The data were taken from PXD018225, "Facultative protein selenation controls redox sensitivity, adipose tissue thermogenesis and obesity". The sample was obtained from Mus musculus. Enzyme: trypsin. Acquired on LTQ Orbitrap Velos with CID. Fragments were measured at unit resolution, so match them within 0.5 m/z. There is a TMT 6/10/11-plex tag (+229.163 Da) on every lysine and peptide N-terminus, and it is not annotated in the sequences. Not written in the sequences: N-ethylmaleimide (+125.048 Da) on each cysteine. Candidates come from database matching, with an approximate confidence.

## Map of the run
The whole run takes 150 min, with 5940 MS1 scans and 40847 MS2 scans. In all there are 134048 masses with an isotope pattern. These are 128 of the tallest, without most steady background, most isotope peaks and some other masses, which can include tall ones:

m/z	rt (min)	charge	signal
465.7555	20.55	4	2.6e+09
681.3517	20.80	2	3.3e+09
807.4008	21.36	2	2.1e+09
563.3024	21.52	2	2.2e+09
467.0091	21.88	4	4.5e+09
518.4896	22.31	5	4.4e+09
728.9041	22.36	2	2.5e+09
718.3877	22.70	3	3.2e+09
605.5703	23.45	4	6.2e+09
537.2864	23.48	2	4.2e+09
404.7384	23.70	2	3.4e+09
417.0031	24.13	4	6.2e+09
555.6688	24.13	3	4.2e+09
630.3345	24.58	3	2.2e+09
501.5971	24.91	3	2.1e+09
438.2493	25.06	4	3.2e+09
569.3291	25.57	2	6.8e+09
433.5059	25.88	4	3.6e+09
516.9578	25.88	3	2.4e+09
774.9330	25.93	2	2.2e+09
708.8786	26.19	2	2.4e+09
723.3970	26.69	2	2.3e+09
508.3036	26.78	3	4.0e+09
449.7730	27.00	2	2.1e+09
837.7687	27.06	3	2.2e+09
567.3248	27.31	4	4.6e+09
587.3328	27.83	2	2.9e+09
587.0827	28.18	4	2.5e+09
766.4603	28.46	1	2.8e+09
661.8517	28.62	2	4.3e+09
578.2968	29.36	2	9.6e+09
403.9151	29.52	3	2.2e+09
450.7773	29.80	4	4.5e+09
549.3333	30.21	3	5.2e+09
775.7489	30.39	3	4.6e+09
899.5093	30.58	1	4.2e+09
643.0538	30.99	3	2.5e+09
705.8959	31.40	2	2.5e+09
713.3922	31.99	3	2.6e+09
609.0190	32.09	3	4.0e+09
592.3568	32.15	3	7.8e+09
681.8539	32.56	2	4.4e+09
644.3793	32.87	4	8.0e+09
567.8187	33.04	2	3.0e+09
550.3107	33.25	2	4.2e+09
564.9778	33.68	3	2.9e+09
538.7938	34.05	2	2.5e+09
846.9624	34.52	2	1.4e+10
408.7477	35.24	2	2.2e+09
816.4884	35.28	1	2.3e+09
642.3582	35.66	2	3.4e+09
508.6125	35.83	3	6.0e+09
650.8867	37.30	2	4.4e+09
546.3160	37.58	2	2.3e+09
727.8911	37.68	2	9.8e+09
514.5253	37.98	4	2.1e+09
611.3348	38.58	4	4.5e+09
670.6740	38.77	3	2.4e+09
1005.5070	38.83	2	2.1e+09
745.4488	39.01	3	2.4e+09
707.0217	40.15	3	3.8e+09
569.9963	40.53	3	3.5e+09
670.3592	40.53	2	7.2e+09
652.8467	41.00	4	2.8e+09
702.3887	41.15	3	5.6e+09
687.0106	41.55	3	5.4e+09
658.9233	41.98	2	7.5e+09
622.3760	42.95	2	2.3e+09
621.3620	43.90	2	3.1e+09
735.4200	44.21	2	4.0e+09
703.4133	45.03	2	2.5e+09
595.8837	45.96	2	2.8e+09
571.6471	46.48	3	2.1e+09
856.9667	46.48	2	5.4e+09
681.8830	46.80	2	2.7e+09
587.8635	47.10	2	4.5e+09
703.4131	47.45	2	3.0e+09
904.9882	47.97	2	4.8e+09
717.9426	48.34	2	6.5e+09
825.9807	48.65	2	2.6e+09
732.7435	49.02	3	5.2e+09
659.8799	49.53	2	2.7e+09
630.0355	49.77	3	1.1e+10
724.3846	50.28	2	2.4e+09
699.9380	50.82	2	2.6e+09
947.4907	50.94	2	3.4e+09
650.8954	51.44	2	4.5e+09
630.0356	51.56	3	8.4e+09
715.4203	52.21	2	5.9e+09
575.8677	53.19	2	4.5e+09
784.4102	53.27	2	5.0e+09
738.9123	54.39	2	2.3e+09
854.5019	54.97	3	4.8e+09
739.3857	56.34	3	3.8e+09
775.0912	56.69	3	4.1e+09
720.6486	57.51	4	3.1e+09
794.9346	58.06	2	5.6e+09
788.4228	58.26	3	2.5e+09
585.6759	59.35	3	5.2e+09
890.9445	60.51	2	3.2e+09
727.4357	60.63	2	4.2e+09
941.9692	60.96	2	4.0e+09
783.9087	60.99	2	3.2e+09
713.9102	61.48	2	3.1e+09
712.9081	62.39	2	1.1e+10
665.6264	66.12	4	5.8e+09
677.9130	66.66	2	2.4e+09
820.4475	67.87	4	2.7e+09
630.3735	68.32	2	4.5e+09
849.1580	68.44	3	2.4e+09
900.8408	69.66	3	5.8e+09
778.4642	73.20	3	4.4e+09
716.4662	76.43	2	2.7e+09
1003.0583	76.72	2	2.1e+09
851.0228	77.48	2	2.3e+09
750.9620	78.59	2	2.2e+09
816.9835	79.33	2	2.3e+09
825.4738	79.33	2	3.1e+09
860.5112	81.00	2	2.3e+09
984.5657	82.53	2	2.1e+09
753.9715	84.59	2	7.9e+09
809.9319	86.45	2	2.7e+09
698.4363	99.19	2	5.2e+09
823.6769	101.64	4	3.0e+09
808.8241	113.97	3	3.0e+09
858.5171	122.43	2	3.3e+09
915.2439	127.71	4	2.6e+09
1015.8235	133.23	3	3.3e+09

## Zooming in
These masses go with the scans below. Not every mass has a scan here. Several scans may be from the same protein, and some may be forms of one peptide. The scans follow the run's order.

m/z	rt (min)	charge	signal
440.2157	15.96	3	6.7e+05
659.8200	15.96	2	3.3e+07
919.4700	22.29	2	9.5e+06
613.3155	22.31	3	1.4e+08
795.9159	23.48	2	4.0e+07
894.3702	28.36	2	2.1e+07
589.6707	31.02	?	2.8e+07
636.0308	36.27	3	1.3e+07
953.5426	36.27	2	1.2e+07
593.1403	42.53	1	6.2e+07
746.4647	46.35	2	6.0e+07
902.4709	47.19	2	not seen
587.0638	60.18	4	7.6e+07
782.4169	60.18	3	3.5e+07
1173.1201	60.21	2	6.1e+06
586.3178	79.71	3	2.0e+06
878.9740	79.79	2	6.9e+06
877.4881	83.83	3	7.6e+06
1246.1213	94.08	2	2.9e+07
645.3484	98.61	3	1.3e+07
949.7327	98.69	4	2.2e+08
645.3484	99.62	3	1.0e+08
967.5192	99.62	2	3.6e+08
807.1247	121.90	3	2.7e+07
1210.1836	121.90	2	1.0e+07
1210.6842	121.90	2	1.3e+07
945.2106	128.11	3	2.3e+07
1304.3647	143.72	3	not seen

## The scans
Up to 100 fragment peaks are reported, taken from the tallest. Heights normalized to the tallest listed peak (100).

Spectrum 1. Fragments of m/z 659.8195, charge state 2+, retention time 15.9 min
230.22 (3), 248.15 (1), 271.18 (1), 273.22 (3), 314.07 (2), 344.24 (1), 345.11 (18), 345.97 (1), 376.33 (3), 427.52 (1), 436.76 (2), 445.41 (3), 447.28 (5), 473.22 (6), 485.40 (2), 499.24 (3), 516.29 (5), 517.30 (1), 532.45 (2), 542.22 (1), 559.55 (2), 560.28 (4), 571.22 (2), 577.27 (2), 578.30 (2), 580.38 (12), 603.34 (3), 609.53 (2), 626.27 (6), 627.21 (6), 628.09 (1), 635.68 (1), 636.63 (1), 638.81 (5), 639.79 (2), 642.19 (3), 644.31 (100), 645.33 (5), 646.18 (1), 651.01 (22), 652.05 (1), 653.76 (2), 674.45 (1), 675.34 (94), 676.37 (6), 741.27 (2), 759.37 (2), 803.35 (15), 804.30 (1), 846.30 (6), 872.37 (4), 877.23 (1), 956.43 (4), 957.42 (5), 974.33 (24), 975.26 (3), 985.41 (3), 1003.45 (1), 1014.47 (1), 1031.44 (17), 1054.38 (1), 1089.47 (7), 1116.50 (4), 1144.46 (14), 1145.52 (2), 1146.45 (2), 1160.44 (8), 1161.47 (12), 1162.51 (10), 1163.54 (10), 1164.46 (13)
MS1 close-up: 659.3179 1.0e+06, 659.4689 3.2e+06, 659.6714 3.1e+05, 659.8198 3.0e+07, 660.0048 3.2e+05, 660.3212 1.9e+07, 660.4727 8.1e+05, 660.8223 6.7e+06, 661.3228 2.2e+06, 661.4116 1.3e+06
Interpreted peaks:
b1 345.11
b2 473.22
y3-NH3 499.24
y3 516.29
y3 M+1 517.30
b3 560.28
y4-H2O 626.27
y4-NH3 627.21
y4-NH3 M+1 628.09
y4 644.31
y4 M+1 645.33
precursor-H2O²⁺ 651.01
b4 675.34
b4 M+1 676.37
y5 759.37
b5 803.35
b5 M+1 804.30
y6 846.30
y7-H2O 956.43
y7-NH3 957.42
y7 974.33
y7 M+1 975.26
b6 1031.44
a7 1116.50
b7 1144.46
b7 M+1 1145.52
Likeliest peptide: DQSDQCLR 99%

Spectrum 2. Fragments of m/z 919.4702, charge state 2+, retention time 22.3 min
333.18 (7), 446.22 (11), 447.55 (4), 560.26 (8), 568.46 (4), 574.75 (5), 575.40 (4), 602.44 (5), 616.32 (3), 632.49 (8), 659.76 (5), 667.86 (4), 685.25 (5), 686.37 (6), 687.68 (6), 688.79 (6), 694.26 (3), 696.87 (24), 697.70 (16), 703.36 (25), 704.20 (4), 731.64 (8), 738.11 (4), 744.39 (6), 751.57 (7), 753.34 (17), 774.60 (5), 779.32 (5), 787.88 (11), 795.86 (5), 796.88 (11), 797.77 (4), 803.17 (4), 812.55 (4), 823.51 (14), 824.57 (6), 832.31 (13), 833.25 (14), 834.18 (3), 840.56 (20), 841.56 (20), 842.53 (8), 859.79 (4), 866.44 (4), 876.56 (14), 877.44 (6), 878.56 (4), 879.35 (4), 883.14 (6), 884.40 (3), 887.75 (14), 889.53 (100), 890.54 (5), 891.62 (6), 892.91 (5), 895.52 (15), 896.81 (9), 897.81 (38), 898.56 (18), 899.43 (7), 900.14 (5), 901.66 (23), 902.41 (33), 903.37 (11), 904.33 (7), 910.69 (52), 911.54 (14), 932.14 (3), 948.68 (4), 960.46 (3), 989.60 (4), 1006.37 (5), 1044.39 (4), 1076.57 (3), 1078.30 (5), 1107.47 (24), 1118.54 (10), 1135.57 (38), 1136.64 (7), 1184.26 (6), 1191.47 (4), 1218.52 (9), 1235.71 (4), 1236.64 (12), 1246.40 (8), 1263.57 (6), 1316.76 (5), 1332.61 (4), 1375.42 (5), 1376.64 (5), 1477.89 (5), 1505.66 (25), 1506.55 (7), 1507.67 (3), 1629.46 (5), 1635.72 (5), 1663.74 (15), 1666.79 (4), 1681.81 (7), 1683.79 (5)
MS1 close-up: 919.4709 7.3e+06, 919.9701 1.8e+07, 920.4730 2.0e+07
Interpreted peaks:
y3 333.18
b2 446.22
y5 575.40
y6-H2O 685.25
y6-NH3 686.37
y11²⁺ 696.87
y6 703.36
y6 M+1 704.20
b10²⁺ 753.34
b11²⁺ 796.88
y7 832.31
precursor-H2O²⁺ 910.69
y8 960.46
b6 1006.37
y9 1107.47
b7-NH3 1118.54
b7 1135.57
b7 M+1 1136.64
y10-H2O 1218.52
y10 1236.64
b8 1263.57
b9 1376.64
b10 1505.66
b10 M+1 1506.55
a12 1635.72
b12 1663.74
Likeliest peptide: SEREFQEQLESAR 99%

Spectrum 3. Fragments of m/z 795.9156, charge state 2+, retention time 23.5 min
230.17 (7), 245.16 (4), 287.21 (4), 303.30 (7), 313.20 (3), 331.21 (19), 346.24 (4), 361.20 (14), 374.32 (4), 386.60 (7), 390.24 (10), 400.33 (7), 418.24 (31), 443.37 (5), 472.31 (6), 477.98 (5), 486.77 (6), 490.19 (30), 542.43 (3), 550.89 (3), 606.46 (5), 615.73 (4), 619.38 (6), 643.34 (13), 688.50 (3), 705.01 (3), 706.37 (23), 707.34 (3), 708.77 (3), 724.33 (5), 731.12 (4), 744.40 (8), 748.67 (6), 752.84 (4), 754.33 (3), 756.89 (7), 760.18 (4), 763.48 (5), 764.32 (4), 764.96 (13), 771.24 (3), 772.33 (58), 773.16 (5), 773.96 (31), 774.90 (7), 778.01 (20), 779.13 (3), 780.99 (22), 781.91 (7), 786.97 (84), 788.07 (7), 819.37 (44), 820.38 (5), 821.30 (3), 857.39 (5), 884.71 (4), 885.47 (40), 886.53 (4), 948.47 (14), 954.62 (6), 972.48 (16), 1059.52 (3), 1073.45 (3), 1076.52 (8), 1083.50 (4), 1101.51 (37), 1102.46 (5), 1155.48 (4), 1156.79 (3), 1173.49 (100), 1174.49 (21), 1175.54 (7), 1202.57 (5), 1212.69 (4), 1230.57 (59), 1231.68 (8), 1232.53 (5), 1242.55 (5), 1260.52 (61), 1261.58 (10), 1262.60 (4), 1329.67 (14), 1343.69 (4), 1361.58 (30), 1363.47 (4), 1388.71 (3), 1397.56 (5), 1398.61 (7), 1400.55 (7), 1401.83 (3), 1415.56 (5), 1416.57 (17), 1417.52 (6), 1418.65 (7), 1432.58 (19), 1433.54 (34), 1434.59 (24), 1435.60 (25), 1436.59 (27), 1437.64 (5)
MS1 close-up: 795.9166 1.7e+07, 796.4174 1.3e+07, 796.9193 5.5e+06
Interpreted peaks:
y2-NH3 245.16
b1 331.21
y3 361.20
a2 390.24
b2 418.24
y4-H2O 472.31
y4 490.19
y5 619.38
b4 643.34
y6 706.37
y6 M+1 707.34
a5 744.40
b5-H2O 754.33
b5 772.33
b5 M+1 773.16
precursor-H2O²⁺ 786.97
y7 819.37
y7 M+1 820.38
b6 885.47
b6 M+1 886.53
y8 948.47
b7 972.48
y9-NH3 1059.52
y9 1076.52
b8-H2O 1083.50
b8 1101.51
b8 M+1 1102.46
y10-H2O 1155.48
y10 1173.49
y10 M+1 1174.49
a9 1202.57
b9 1230.57
b9 M+1 1231.68
y11-H2O 1242.55
y11 1260.52
y11 M+1 1261.58
b10 1329.67
a11 1388.71
b11-H2O 1398.61
b11 1416.57
b11 M+1 1417.52
Likeliest peptide: TSPQELSEEVSR 99%

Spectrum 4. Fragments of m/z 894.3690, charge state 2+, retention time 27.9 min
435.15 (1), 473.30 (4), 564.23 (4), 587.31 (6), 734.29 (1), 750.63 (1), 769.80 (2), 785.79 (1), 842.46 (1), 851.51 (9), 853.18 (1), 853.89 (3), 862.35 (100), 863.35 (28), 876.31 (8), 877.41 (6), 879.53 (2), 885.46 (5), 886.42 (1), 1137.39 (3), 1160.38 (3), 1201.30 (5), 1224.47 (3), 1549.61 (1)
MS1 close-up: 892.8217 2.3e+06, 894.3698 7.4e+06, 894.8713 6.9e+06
Interpreted peaks:
y3 435.15
y4 564.23
b4 587.31
b5 734.29
precursor-H2O²⁺ 885.46
y8 1201.30
b8 1224.47
Likeliest peptide: GANDFM(+15.99)CDEMER 90%

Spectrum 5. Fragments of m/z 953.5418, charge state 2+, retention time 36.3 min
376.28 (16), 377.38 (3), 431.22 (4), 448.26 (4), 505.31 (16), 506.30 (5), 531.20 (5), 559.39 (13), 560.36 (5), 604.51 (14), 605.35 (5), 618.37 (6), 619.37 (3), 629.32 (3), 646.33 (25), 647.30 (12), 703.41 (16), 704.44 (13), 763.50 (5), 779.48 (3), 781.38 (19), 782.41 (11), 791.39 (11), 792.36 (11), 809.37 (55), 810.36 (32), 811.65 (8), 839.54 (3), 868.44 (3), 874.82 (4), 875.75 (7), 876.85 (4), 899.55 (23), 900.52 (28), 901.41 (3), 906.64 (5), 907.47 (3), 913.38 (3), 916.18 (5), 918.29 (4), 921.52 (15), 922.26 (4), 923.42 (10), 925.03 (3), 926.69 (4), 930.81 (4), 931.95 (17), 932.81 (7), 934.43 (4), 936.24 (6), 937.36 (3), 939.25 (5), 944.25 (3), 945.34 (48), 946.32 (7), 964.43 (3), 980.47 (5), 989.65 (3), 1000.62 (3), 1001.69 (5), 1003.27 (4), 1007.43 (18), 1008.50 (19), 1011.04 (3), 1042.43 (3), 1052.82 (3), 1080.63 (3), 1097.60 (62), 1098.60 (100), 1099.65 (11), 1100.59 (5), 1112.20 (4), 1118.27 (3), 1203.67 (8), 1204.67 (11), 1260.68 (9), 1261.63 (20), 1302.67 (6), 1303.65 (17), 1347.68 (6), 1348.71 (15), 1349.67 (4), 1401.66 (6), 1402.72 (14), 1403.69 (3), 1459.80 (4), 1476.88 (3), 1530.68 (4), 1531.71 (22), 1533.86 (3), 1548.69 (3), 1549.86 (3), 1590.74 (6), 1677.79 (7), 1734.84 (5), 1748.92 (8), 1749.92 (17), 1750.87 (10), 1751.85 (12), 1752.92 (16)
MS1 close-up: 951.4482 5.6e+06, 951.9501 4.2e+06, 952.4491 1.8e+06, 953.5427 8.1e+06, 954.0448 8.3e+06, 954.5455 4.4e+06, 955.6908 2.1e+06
Interpreted peaks:
y1 376.28
y1 M+1 377.38
b2 431.22
y2 505.31
y2 M+1 506.30
a3 531.20
b3 559.39
b3 M+1 560.36
y3 604.51
y3 M+1 605.35
a4 618.37
b4-NH3 629.32
b4 646.33
b4 M+1 647.30
y4 703.41
a5 781.38
b5-H2O 791.39
b5 809.37
b5 M+1 810.36
y6 899.55
precursor-NH3²⁺ 945.34
y7 1000.62
b7 1007.43
y8-NH3 1080.63
y8 1097.60
b9 1203.67
y9 1260.68
b10 1302.67
y10 1347.68
b11 1401.66
b12 1530.68
Likeliest peptide: SNQSYPTPVVVEK 99%

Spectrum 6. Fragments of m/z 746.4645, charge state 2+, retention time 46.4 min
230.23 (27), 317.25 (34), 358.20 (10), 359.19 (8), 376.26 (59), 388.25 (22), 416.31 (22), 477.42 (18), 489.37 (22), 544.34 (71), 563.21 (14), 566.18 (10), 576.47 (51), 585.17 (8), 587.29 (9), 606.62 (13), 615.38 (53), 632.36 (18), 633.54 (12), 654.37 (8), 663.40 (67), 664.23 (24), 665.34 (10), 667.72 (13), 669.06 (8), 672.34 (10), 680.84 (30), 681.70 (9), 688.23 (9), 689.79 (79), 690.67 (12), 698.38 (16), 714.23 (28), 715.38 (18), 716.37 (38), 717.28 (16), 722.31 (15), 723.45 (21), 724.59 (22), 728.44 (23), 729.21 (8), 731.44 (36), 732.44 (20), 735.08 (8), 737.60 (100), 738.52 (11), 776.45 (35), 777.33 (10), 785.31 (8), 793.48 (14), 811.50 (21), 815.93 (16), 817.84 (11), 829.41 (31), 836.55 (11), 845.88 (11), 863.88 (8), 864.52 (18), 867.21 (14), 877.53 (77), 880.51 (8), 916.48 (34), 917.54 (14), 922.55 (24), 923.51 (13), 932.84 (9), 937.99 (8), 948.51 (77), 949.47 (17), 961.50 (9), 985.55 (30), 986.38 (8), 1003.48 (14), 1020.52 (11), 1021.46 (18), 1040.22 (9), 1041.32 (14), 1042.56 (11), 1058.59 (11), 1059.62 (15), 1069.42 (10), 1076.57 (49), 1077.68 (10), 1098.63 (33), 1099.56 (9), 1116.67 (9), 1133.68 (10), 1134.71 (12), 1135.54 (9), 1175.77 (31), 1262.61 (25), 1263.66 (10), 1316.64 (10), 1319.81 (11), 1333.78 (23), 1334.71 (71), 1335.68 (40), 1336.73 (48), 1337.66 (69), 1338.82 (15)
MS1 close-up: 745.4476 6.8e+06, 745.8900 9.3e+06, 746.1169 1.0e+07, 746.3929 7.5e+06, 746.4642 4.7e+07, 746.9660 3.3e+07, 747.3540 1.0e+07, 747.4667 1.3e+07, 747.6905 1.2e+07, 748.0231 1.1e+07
Interpreted peaks:
b1 317.25
y1-H2O 358.20
y1 376.26
a2 388.25
b2 416.31
y2 489.37
b3 544.34
y3 576.47
a4 587.29
b4 615.38
y4 663.40
y4 M+1 664.23
b5-H2O 698.38
b5 716.37
b5 M+1 717.28
precursor-H2O²⁺ 737.60
y5 776.45
y5 M+1 777.33
b6-H2O 811.50
b6 829.41
y6 877.53
b7 916.48
b7 M+1 917.54
y7 948.51
y7 M+1 949.47
b8-H2O 985.55
b8-H2O M+1 986.38
b8 1003.48
y8-H2O 1058.59
y8-NH3 1059.62
y8 1076.57
y8 M+1 1077.68
b9-H2O 1098.63
b9 1116.67
y9 1175.77
Likeliest peptide: SVQATLSSLK 99%

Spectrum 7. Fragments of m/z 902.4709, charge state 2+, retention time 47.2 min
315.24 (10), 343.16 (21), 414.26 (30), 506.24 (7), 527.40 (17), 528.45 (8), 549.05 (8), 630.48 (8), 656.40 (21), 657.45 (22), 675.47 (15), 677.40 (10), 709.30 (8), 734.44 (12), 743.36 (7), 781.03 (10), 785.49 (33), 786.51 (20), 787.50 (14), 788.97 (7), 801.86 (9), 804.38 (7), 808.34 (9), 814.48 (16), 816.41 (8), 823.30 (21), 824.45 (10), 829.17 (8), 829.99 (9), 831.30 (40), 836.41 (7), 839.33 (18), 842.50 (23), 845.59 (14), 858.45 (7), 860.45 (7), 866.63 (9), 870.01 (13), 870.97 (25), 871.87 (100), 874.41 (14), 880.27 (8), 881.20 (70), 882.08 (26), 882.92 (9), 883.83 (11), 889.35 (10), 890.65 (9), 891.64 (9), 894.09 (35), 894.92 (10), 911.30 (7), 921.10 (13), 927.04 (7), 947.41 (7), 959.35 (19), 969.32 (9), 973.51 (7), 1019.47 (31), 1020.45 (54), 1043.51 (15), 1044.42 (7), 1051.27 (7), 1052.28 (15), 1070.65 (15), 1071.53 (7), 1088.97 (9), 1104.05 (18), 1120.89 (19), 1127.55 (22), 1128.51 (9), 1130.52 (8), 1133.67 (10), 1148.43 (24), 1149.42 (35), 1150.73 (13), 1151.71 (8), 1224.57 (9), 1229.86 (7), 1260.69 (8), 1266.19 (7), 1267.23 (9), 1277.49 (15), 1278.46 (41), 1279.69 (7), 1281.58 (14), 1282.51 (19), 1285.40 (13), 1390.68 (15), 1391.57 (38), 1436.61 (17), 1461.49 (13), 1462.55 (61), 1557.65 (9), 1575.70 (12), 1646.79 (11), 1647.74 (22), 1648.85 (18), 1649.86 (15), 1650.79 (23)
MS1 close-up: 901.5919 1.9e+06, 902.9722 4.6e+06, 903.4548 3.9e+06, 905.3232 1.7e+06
Interpreted peaks:
a1 315.24
b1 343.16
b2 414.26
y5-NH3 506.24
b3 527.40
b4 656.40
y7 677.40
y8 734.44
b5 785.49
b5 M+1 786.51
a6 814.48
b6 842.50
y10 1019.47
b7 1070.65
b7 M+1 1071.53
b8 1127.55
b8 M+1 1128.51
y11-H2O 1130.52
y11 1148.43
b9 1224.57
y12 1277.49
b10 1281.58
y13 1390.68
Likeliest peptide: LALEEGCGPGPGPPR 99%

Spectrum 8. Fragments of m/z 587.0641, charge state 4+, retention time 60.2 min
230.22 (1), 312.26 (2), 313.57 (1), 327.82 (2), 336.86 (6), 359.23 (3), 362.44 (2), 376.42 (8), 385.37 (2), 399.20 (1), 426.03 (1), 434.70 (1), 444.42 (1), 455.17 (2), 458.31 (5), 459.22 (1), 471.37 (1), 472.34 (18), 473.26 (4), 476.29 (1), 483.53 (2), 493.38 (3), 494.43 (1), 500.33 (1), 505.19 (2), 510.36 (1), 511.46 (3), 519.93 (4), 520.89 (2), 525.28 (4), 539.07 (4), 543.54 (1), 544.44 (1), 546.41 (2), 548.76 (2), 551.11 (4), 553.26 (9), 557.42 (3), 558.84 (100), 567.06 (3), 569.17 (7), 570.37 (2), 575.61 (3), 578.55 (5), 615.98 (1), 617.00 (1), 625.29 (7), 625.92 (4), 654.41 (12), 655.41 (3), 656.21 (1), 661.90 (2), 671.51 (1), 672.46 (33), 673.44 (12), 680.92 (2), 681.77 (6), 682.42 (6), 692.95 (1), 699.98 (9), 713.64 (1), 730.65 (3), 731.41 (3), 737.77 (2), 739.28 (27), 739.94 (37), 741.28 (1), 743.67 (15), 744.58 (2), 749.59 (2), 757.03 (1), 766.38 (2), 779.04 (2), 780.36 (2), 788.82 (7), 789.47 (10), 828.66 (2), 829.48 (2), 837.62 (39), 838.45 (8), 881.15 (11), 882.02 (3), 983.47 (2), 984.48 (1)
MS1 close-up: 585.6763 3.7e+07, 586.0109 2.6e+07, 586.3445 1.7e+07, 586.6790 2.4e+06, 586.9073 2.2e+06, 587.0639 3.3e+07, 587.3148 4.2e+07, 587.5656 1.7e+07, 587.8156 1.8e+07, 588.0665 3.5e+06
Interpreted peaks:
b1 359.23
y6²⁺ 376.42
b2 472.34
b2 M+1 473.26
a3 557.42
y14³⁺ 558.84
b4 672.46
b4 M+1 673.44
b16³⁺ 699.98
y12²⁺ 739.28
b17³⁺ 743.67
y14²⁺ 837.62
y15²⁺ 881.15
Likeliest peptide: EILSPVDIIDRNNHHNMV 99%

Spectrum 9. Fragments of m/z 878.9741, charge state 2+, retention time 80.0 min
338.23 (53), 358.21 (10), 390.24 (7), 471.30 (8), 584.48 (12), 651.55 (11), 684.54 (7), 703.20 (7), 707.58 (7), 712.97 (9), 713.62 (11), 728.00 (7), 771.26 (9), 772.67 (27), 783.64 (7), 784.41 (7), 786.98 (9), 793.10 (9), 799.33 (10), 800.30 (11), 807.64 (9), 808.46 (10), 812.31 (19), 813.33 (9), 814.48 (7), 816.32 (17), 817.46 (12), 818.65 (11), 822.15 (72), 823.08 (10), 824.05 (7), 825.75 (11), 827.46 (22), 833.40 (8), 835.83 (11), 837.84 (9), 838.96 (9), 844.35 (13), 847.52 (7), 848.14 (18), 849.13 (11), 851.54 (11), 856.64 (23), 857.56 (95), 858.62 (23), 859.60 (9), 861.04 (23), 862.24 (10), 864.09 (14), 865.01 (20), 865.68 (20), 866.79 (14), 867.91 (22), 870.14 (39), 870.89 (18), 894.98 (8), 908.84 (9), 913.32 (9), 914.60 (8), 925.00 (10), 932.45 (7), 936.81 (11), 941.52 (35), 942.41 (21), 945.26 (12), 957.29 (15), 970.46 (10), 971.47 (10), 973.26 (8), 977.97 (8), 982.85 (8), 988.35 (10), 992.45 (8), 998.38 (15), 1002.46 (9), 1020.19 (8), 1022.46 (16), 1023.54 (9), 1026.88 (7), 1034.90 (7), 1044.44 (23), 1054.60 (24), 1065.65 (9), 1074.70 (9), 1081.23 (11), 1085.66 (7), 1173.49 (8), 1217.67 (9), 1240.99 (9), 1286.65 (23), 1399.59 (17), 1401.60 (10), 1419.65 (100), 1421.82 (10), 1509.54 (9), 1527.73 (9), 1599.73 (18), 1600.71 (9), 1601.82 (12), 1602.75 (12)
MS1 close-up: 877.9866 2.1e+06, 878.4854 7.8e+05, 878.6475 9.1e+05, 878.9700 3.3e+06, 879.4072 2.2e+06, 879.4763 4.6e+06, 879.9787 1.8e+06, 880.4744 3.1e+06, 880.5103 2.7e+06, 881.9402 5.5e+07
Interpreted peaks:
y2 338.23
b1 358.21
b2 471.30
b3 584.48
y5 703.20
a5 784.41
y6-NH3 799.33
b5 812.31
b5 M+1 813.33
y6 816.32
precursor-H2O²⁺ 870.14
b6 941.52
b6 M+1 942.41
y7 945.26
y8 1044.44
b7 1054.60
y9 1173.49
b8 1217.67
y10 or b9-H2O 1286.65
y11 1399.59
b10-H2O 1401.60
b10 1419.65
Likeliest peptide: QLLEVELYSDYR 99%

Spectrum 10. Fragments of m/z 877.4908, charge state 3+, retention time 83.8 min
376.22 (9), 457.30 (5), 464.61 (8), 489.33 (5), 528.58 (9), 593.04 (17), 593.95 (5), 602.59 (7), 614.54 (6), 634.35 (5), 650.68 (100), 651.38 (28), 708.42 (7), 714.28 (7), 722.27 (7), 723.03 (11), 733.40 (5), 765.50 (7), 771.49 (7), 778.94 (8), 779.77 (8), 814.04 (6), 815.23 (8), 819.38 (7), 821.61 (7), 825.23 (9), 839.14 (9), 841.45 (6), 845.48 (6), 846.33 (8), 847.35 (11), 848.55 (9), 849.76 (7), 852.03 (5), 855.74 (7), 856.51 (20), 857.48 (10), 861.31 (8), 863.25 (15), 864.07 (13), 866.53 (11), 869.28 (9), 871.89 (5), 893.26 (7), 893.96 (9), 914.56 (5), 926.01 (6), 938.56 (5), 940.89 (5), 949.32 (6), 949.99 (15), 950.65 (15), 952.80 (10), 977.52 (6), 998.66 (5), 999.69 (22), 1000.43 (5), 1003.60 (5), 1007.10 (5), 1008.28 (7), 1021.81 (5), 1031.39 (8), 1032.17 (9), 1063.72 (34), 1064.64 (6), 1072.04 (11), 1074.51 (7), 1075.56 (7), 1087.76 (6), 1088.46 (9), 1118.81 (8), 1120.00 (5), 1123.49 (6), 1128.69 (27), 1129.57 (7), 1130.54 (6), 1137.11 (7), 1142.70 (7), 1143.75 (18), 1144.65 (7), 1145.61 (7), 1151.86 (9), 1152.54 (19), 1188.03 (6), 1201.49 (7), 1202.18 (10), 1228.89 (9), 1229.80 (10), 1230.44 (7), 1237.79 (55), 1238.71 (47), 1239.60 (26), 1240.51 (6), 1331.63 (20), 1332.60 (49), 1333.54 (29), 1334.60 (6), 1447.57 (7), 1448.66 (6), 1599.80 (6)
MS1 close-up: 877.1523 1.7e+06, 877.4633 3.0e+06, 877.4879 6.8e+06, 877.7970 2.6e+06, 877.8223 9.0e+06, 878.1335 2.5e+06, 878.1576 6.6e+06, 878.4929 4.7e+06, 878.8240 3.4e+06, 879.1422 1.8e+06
Interpreted peaks:
b2 457.30
b5²⁺ 528.58
b6²⁺ 593.04
y5 634.35
b7²⁺ 650.68
y6 733.40
b10²⁺ 778.94
b12²⁺ 949.99
y15²⁺ 1031.39
y8 1074.51
y16²⁺ 1087.76
y17²⁺ 1151.86
b17²⁺ 1228.89
y11 1331.63
Likeliest peptide: VQLKQEDGSLCLVQFPSR 99%

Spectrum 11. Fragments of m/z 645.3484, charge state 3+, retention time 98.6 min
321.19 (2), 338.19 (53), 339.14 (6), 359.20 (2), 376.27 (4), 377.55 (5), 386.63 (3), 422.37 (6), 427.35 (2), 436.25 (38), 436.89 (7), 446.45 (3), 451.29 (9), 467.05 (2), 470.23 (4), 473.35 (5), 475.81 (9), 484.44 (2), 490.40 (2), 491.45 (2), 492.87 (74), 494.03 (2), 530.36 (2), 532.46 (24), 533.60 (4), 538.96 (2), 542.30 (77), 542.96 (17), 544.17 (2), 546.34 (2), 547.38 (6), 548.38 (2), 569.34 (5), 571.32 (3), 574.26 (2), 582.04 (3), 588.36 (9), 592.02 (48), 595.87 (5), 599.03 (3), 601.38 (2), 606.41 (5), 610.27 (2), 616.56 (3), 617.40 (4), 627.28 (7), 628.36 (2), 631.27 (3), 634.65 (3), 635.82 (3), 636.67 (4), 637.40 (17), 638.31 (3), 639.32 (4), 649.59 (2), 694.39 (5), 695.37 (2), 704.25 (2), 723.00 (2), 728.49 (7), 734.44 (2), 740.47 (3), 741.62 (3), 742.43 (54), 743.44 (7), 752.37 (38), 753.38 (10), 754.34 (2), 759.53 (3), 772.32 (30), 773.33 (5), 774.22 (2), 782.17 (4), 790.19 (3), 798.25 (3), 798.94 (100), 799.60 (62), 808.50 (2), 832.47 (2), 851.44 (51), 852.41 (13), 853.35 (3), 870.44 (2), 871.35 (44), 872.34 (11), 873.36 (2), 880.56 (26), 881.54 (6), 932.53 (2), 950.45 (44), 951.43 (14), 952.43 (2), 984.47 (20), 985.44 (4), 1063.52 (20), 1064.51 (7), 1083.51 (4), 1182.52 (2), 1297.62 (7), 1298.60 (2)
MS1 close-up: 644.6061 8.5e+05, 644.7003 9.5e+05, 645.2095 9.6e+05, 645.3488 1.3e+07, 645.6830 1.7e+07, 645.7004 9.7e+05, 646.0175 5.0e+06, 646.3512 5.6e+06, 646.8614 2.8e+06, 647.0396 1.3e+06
Interpreted peaks:
y2 338.19
b1 359.20
b6²⁺ 436.25
y3 451.29
y7²⁺ 475.81
b7²⁺ 492.87
y8²⁺ 532.46
b8²⁺ 542.30
b3 571.32
b9²⁺ 592.02
y4 637.40
y4 M+1 638.31
b11²⁺ 742.43
y5 752.37
y5 M+1 753.38
b5 772.32
b5 M+1 773.33
b12²⁺ 798.94
y6 851.44
y6 M+1 852.41
b6 871.35
b6 M+1 872.34
b13²⁺ 880.56
y7 950.45
y7 M+1 951.43
b7 984.47
b7 M+1 985.44
y8 1063.52
y8 M+1 1064.51
b8 1083.51
b10 1297.62
b10 M+1 1298.60
Likeliest peptide: EPDSNVIVVDWLYR 99%

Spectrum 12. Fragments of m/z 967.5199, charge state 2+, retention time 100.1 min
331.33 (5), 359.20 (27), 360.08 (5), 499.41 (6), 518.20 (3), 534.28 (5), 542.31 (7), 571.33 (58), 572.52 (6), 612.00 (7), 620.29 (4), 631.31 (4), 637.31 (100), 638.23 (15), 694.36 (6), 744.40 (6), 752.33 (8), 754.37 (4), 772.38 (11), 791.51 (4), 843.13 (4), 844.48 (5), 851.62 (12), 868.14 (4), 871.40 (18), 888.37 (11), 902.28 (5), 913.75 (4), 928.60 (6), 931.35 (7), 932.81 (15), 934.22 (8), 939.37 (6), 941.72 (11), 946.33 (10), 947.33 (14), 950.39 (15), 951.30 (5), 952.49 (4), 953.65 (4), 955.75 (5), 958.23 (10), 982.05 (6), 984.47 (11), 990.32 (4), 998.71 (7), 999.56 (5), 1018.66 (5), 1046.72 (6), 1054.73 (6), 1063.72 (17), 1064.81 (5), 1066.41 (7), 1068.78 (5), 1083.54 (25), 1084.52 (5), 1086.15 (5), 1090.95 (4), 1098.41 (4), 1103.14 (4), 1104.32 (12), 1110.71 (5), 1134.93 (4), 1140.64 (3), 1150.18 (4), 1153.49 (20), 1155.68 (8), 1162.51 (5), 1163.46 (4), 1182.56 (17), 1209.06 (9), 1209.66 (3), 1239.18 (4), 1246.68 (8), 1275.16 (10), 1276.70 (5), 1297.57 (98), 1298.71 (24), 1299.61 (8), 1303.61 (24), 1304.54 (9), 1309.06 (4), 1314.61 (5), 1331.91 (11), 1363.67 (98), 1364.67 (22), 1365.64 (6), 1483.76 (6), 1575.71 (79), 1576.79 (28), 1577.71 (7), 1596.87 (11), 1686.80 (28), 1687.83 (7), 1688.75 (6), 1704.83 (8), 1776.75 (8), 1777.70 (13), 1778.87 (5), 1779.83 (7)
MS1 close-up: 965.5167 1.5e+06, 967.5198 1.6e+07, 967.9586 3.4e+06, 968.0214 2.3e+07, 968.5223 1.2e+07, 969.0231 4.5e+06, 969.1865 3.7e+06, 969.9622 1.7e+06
Same neutral mass as scan 11, in a different charge state, but 2 min later. The peaks in common include that scan's b7, b8, b10, y4, y5, y6, y7 and y8.
Interpreted peaks:
a1 331.33
b1 359.20
b1 M+1 360.08
b3 571.33
b3 M+1 572.52
y4-NH3 620.29
y4 637.31
y4 M+1 638.23
a5 744.40
y5 752.33
b5-H2O 754.37
b5 772.38
y6 851.62
b6 871.40
y7 950.39
y7 M+1 951.30
precursor-H2O²⁺ 958.23
b7 984.47
y8 1063.72
y8 M+1 1064.81
b8-NH3 1066.41
b8 1083.54
b8 M+1 1084.52
y9 1162.51
y9 M+1 1163.46
b9 1182.56
y10 1276.70
b10 1297.57
b10 M+1 1298.71
y11 1363.67
y11 M+1 1364.67
b11 1483.76
y13 1575.71
y13 M+1 1576.79
b12 1596.87
Likeliest peptide: EPDSNVIVVDWLYR 99%

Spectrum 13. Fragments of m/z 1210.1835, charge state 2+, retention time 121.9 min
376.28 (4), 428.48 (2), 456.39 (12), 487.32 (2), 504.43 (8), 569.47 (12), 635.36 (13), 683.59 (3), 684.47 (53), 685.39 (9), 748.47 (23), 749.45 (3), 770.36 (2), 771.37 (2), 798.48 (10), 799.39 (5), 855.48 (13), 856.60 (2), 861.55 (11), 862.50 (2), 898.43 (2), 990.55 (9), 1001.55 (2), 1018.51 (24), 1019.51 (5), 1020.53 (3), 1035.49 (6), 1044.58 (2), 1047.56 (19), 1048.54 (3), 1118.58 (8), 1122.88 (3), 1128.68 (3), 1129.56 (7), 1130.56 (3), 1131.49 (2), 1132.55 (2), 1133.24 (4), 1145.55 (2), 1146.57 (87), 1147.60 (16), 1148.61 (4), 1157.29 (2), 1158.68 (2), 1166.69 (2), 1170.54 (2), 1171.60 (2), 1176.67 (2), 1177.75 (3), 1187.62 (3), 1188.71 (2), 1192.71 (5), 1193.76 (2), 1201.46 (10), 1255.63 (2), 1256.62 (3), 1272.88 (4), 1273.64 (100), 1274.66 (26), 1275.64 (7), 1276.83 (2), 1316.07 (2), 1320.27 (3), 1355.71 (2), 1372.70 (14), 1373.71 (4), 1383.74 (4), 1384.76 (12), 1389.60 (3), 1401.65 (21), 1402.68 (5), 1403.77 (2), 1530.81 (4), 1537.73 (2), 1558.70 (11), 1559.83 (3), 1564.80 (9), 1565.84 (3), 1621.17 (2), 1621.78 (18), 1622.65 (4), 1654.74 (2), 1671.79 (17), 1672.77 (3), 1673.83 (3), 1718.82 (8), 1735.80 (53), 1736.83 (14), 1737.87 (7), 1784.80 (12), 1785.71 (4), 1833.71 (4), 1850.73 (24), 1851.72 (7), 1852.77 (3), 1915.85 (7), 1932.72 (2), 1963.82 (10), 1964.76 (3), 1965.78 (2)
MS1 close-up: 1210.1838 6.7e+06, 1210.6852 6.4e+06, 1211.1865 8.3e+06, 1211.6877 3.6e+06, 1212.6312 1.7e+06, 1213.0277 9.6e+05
Interpreted peaks:
y1 376.28
b2 456.39
y2-NH3 487.32
y2 504.43
b3 569.47
y3 635.36
b4 684.47
b4 M+1 685.39
y4 748.47
y4 M+1 749.45
b5 798.48
b5 M+1 799.39
b6 855.48
b6 M+1 856.60
y5 861.55
y5 M+1 862.50
a7 990.55
b7-NH3 1001.55
b7 1018.51
b7 M+1 1019.51
y6 1047.56
y6 M+1 1048.54
a8 1118.58
b8-H2O 1128.68
b8-NH3 1129.56
b8-NH3 M+1 1130.56
b8 1146.57
b8 M+1 1147.60
y7-H2O 1158.68
y7 1176.67
y8-H2O 1255.63
y8-NH3 1256.62
y8 1273.64
y8 M+1 1274.66
b10-NH3 1355.71
b10 1372.70
b10 M+1 1373.71
y9-H2O 1383.74
y9-NH3 1384.76
y9 1401.65
y9 M+1 1402.68
a11 1530.81
b11 1558.70
b11 M+1 1559.83
y10 1564.80
y10 M+1 1565.84
y11 1621.78
y11 M+1 1622.65
b12-NH3 1654.74
b12 1671.79
b12 M+1 1672.77
y12-NH3 1718.82
y12 1735.80
y12 M+1 1736.83
b13 1784.80
b13 M+1 1785.71
y13 1850.73
y13 M+1 1851.72
b14 1915.85
y14 1963.82
y14 M+1 1964.76
Likeliest peptide: ILIDNGYQPEWILMQK 99%

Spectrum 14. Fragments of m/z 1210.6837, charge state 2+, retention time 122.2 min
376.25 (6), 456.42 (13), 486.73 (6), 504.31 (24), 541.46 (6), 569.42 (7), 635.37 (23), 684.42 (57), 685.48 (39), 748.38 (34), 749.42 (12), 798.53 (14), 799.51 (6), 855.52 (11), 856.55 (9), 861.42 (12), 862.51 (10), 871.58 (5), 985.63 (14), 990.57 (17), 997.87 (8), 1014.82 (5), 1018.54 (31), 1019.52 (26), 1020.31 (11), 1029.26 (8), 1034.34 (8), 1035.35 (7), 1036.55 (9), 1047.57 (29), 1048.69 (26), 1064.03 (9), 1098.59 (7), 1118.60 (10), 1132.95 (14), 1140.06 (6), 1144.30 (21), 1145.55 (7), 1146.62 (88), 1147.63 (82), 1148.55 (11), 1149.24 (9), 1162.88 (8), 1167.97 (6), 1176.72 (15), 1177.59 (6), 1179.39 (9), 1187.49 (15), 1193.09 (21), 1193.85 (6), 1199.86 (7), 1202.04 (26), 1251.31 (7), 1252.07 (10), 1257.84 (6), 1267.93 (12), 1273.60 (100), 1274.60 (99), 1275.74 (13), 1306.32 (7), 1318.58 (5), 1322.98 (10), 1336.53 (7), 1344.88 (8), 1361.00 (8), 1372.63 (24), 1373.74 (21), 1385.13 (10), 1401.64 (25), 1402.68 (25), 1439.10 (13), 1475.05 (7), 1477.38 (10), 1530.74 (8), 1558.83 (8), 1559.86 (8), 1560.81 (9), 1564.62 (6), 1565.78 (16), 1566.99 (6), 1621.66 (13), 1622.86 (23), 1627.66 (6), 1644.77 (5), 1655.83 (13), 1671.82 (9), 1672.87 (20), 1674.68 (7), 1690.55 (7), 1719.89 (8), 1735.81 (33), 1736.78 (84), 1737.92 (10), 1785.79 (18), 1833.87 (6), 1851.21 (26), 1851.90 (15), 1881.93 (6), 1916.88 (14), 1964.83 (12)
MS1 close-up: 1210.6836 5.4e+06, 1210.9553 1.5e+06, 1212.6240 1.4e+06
Against scan 13, the neutral mass is about 1.00 Da heavier. Recurring here: that scan's y2, y3, y4, y5, y6, y7, y8 and y9.
Interpreted peaks:
y1 376.25
b2 456.42
y2 504.31
a3 541.46
b3 569.42
y3 635.37
b4 684.42
y4 748.38
y4 M+1 749.42
y5 861.42
b7 1019.52
y6 1047.57
y7 1176.72
y7 M+1 1177.59
y8 1273.60
y8 M+1 1274.60
y9 1401.64
y9 M+1 1402.68
b11 1559.86
b11 M+1 1560.81
a12 1644.77
b12-NH3 1655.83
b12 1672.87
y12-NH3 1719.89
y12 1736.78
y12 M+1 1737.92
b13 1785.79
y13-H2O 1833.87
y13 1851.90
b14 1916.88
y14 1964.83
Likeliest peptide: ILIDN(+0.98)GYQPEWILMQK 55%; ILIDNGYQ(+0.98)PEWILMQK 25%; ILIDNGYQPEWILMQK at M+1 5%

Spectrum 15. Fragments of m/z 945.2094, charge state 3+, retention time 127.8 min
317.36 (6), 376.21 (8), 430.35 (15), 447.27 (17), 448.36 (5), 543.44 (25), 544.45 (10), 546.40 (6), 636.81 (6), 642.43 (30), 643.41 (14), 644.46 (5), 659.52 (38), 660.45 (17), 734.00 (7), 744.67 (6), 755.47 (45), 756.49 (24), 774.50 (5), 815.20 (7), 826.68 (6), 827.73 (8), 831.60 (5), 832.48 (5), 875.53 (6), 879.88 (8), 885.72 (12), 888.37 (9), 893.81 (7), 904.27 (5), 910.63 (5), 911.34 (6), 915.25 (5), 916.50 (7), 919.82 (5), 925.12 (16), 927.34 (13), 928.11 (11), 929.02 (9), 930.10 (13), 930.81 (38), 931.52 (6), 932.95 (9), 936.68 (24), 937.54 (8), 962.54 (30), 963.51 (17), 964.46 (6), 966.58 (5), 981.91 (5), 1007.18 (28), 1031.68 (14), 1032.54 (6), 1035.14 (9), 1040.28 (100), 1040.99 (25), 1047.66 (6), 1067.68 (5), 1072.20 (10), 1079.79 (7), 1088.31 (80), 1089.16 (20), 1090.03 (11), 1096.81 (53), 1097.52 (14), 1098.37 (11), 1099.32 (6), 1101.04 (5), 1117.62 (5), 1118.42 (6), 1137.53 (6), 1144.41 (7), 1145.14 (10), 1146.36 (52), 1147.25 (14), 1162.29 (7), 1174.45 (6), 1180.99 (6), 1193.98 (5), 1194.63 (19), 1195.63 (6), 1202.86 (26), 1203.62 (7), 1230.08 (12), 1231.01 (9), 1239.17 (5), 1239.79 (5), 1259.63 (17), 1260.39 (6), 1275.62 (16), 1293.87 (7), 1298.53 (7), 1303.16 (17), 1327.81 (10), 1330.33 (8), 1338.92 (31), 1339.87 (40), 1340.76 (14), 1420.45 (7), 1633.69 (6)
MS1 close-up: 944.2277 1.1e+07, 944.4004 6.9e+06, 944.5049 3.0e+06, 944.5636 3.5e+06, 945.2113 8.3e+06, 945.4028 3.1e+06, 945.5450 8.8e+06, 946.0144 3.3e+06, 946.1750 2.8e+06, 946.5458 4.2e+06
Interpreted peaks:
y1 376.21
b2 430.35
y2 447.27
y2 M+1 448.36
b3 543.44
b3 M+1 544.45
y3 546.40
b4 642.43
b4 M+1 643.41
y4 659.52
y4 M+1 660.45
b5 755.47
y5 774.50
y6 875.53
b16²⁺ 936.68
y7 962.54
y7 M+1 963.51
b7 966.58
y18²⁺ 1040.28
b8 1067.68
b19²⁺ 1088.31
y19²⁺ 1096.81
y20²⁺ 1146.36
y21²⁺ 1202.86
b22²⁺ 1230.08
y22²⁺ 1259.63
y10 1298.53
Likeliest peptide: SLLVIPNTLAVNAAQDSTDLVAK with a sodium ion in place of a proton (+21.982 Da) (unlocalised) 90%

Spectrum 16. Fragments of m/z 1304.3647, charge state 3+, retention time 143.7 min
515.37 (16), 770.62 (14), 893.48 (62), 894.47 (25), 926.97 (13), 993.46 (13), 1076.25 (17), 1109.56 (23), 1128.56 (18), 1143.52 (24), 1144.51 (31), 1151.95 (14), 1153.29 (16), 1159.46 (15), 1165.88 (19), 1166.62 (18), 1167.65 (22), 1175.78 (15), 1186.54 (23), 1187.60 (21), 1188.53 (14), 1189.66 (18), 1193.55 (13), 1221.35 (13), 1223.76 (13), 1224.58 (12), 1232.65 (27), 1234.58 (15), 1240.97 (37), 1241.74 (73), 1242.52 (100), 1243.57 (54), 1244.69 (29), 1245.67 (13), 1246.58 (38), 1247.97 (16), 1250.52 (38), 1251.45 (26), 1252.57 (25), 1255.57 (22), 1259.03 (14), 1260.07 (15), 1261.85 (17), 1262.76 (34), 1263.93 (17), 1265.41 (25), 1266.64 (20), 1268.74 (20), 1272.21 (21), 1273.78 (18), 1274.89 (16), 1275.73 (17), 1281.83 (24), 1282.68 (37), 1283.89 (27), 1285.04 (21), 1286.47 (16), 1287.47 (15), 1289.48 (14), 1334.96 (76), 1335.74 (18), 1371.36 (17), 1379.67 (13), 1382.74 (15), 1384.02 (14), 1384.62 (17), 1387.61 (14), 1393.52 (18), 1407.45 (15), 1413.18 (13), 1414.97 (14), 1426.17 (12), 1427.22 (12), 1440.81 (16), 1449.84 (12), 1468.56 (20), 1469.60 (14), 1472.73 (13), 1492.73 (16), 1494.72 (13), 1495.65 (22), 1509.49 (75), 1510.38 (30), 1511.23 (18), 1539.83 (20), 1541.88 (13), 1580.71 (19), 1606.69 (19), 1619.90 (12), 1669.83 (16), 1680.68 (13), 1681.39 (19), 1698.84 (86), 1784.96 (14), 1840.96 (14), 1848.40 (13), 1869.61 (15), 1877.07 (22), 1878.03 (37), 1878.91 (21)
Interpreted peaks:
b3 515.37
y10²⁺ 770.62
y6 893.48
y6 M+1 894.47
b8 1143.52
y17²⁺ 1165.88
b9 1242.52
b9 M+1 1243.57
y7 1250.52
y7 M+1 1251.45
b21²⁺ 1265.41
y19²⁺ 1286.47
y20²⁺ 1334.96
b23²⁺ 1509.49
y10 1539.83
b12 1580.71
y26²⁺ 1698.84
Likeliest peptide: LTAPSCSEVPLQGYQQ(+0.98)ALEASMKPFVSSK at M+1 20%; LTAPSCSEVPLQGYQ(+0.98)QALEASMKPFVSSK at M+1 15%; other 65%

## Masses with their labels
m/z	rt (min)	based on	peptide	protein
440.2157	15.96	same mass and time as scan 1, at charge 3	DQSDQCLR	Mccc1
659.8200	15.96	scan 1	DQSDQCLR	Mccc1
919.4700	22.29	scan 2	SEREFQEQLESAR	Mccc1
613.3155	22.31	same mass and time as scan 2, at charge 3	SEREFQEQLESAR	Mccc1
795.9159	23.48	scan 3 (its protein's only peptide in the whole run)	TSPQELSEEVSR	Nedd4l (rests on one peptide)
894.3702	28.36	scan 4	GANDFM(+15.99)CDEMER	Tcp1
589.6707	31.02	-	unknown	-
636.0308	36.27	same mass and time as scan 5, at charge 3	SNQSYPTPVVVEK	Rcbtb2
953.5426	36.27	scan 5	SNQSYPTPVVVEK	Rcbtb2
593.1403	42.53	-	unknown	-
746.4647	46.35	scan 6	SVQATLSSLK	Rcbtb2
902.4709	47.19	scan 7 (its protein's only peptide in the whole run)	LALEEGCGPGPGPPR	Trim47 (rests on one peptide)
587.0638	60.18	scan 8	EILSPVDIIDRNNHHNMV	Plpp3
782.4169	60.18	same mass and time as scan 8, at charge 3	EILSPVDIIDRNNHHNMV	Plpp3
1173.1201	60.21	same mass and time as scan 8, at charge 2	EILSPVDIIDRNNHHNMV	Plpp3
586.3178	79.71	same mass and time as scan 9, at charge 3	QLLEVELYSDYR	Bscl2
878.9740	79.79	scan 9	QLLEVELYSDYR	Bscl2
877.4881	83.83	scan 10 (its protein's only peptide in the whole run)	VQLKQEDGSLCLVQFPSR	Srp19 (rests on one peptide)
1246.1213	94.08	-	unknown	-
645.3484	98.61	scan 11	EPDSNVIVVDWLYR	Lpl
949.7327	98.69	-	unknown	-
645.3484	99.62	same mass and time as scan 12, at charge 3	EPDSNVIVVDWLYR	Lpl
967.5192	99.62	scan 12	EPDSNVIVVDWLYR	Lpl
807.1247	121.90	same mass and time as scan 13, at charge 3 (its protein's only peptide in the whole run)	ILIDNGYQPEWILMQK	Dnajc28 (rests on one peptide)
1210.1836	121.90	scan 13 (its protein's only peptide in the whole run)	ILIDNGYQPEWILMQK	Dnajc28 (rests on one peptide)
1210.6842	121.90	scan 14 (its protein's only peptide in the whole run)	ILIDN(+0.98)GYQPEWILMQK (uncertain)	Dnajc28 (rests on one peptide)
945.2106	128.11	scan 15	SLLVIPNTLAVNAAQDSTDLVAK and a sodium ion in place of a proton (+21.982 Da), position not fixed by the fragments	Tcp1
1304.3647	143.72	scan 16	LTAPSCSEVPLQGYQQ(+0.98)ALEASMKPFVSSK at M+1 (only a guess)	Mecr, if the peptide is right

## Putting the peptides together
- Scans 1 and 2: 2 peptides of Methylcrotonoyl-CoA carboxylase subunit alpha, mitochondrial (Mccc1, Q99MR8). These scans cover residues 181-188 and 216-228 of its 717 residues.
- Scans 4 and 15: 2 peptides of T-complex protein 1 subunit alpha (Tcp1, P11983). These scans cover residues 379-390 and 444-466 of its 556 residues.
- Scans 5 and 6: 2 peptides of RCC1 and BTB domain-containing protein 2 (Rcbtb2, Q99LJ7). These scans cover residues 15-24 and 295-307 of its 551 residues.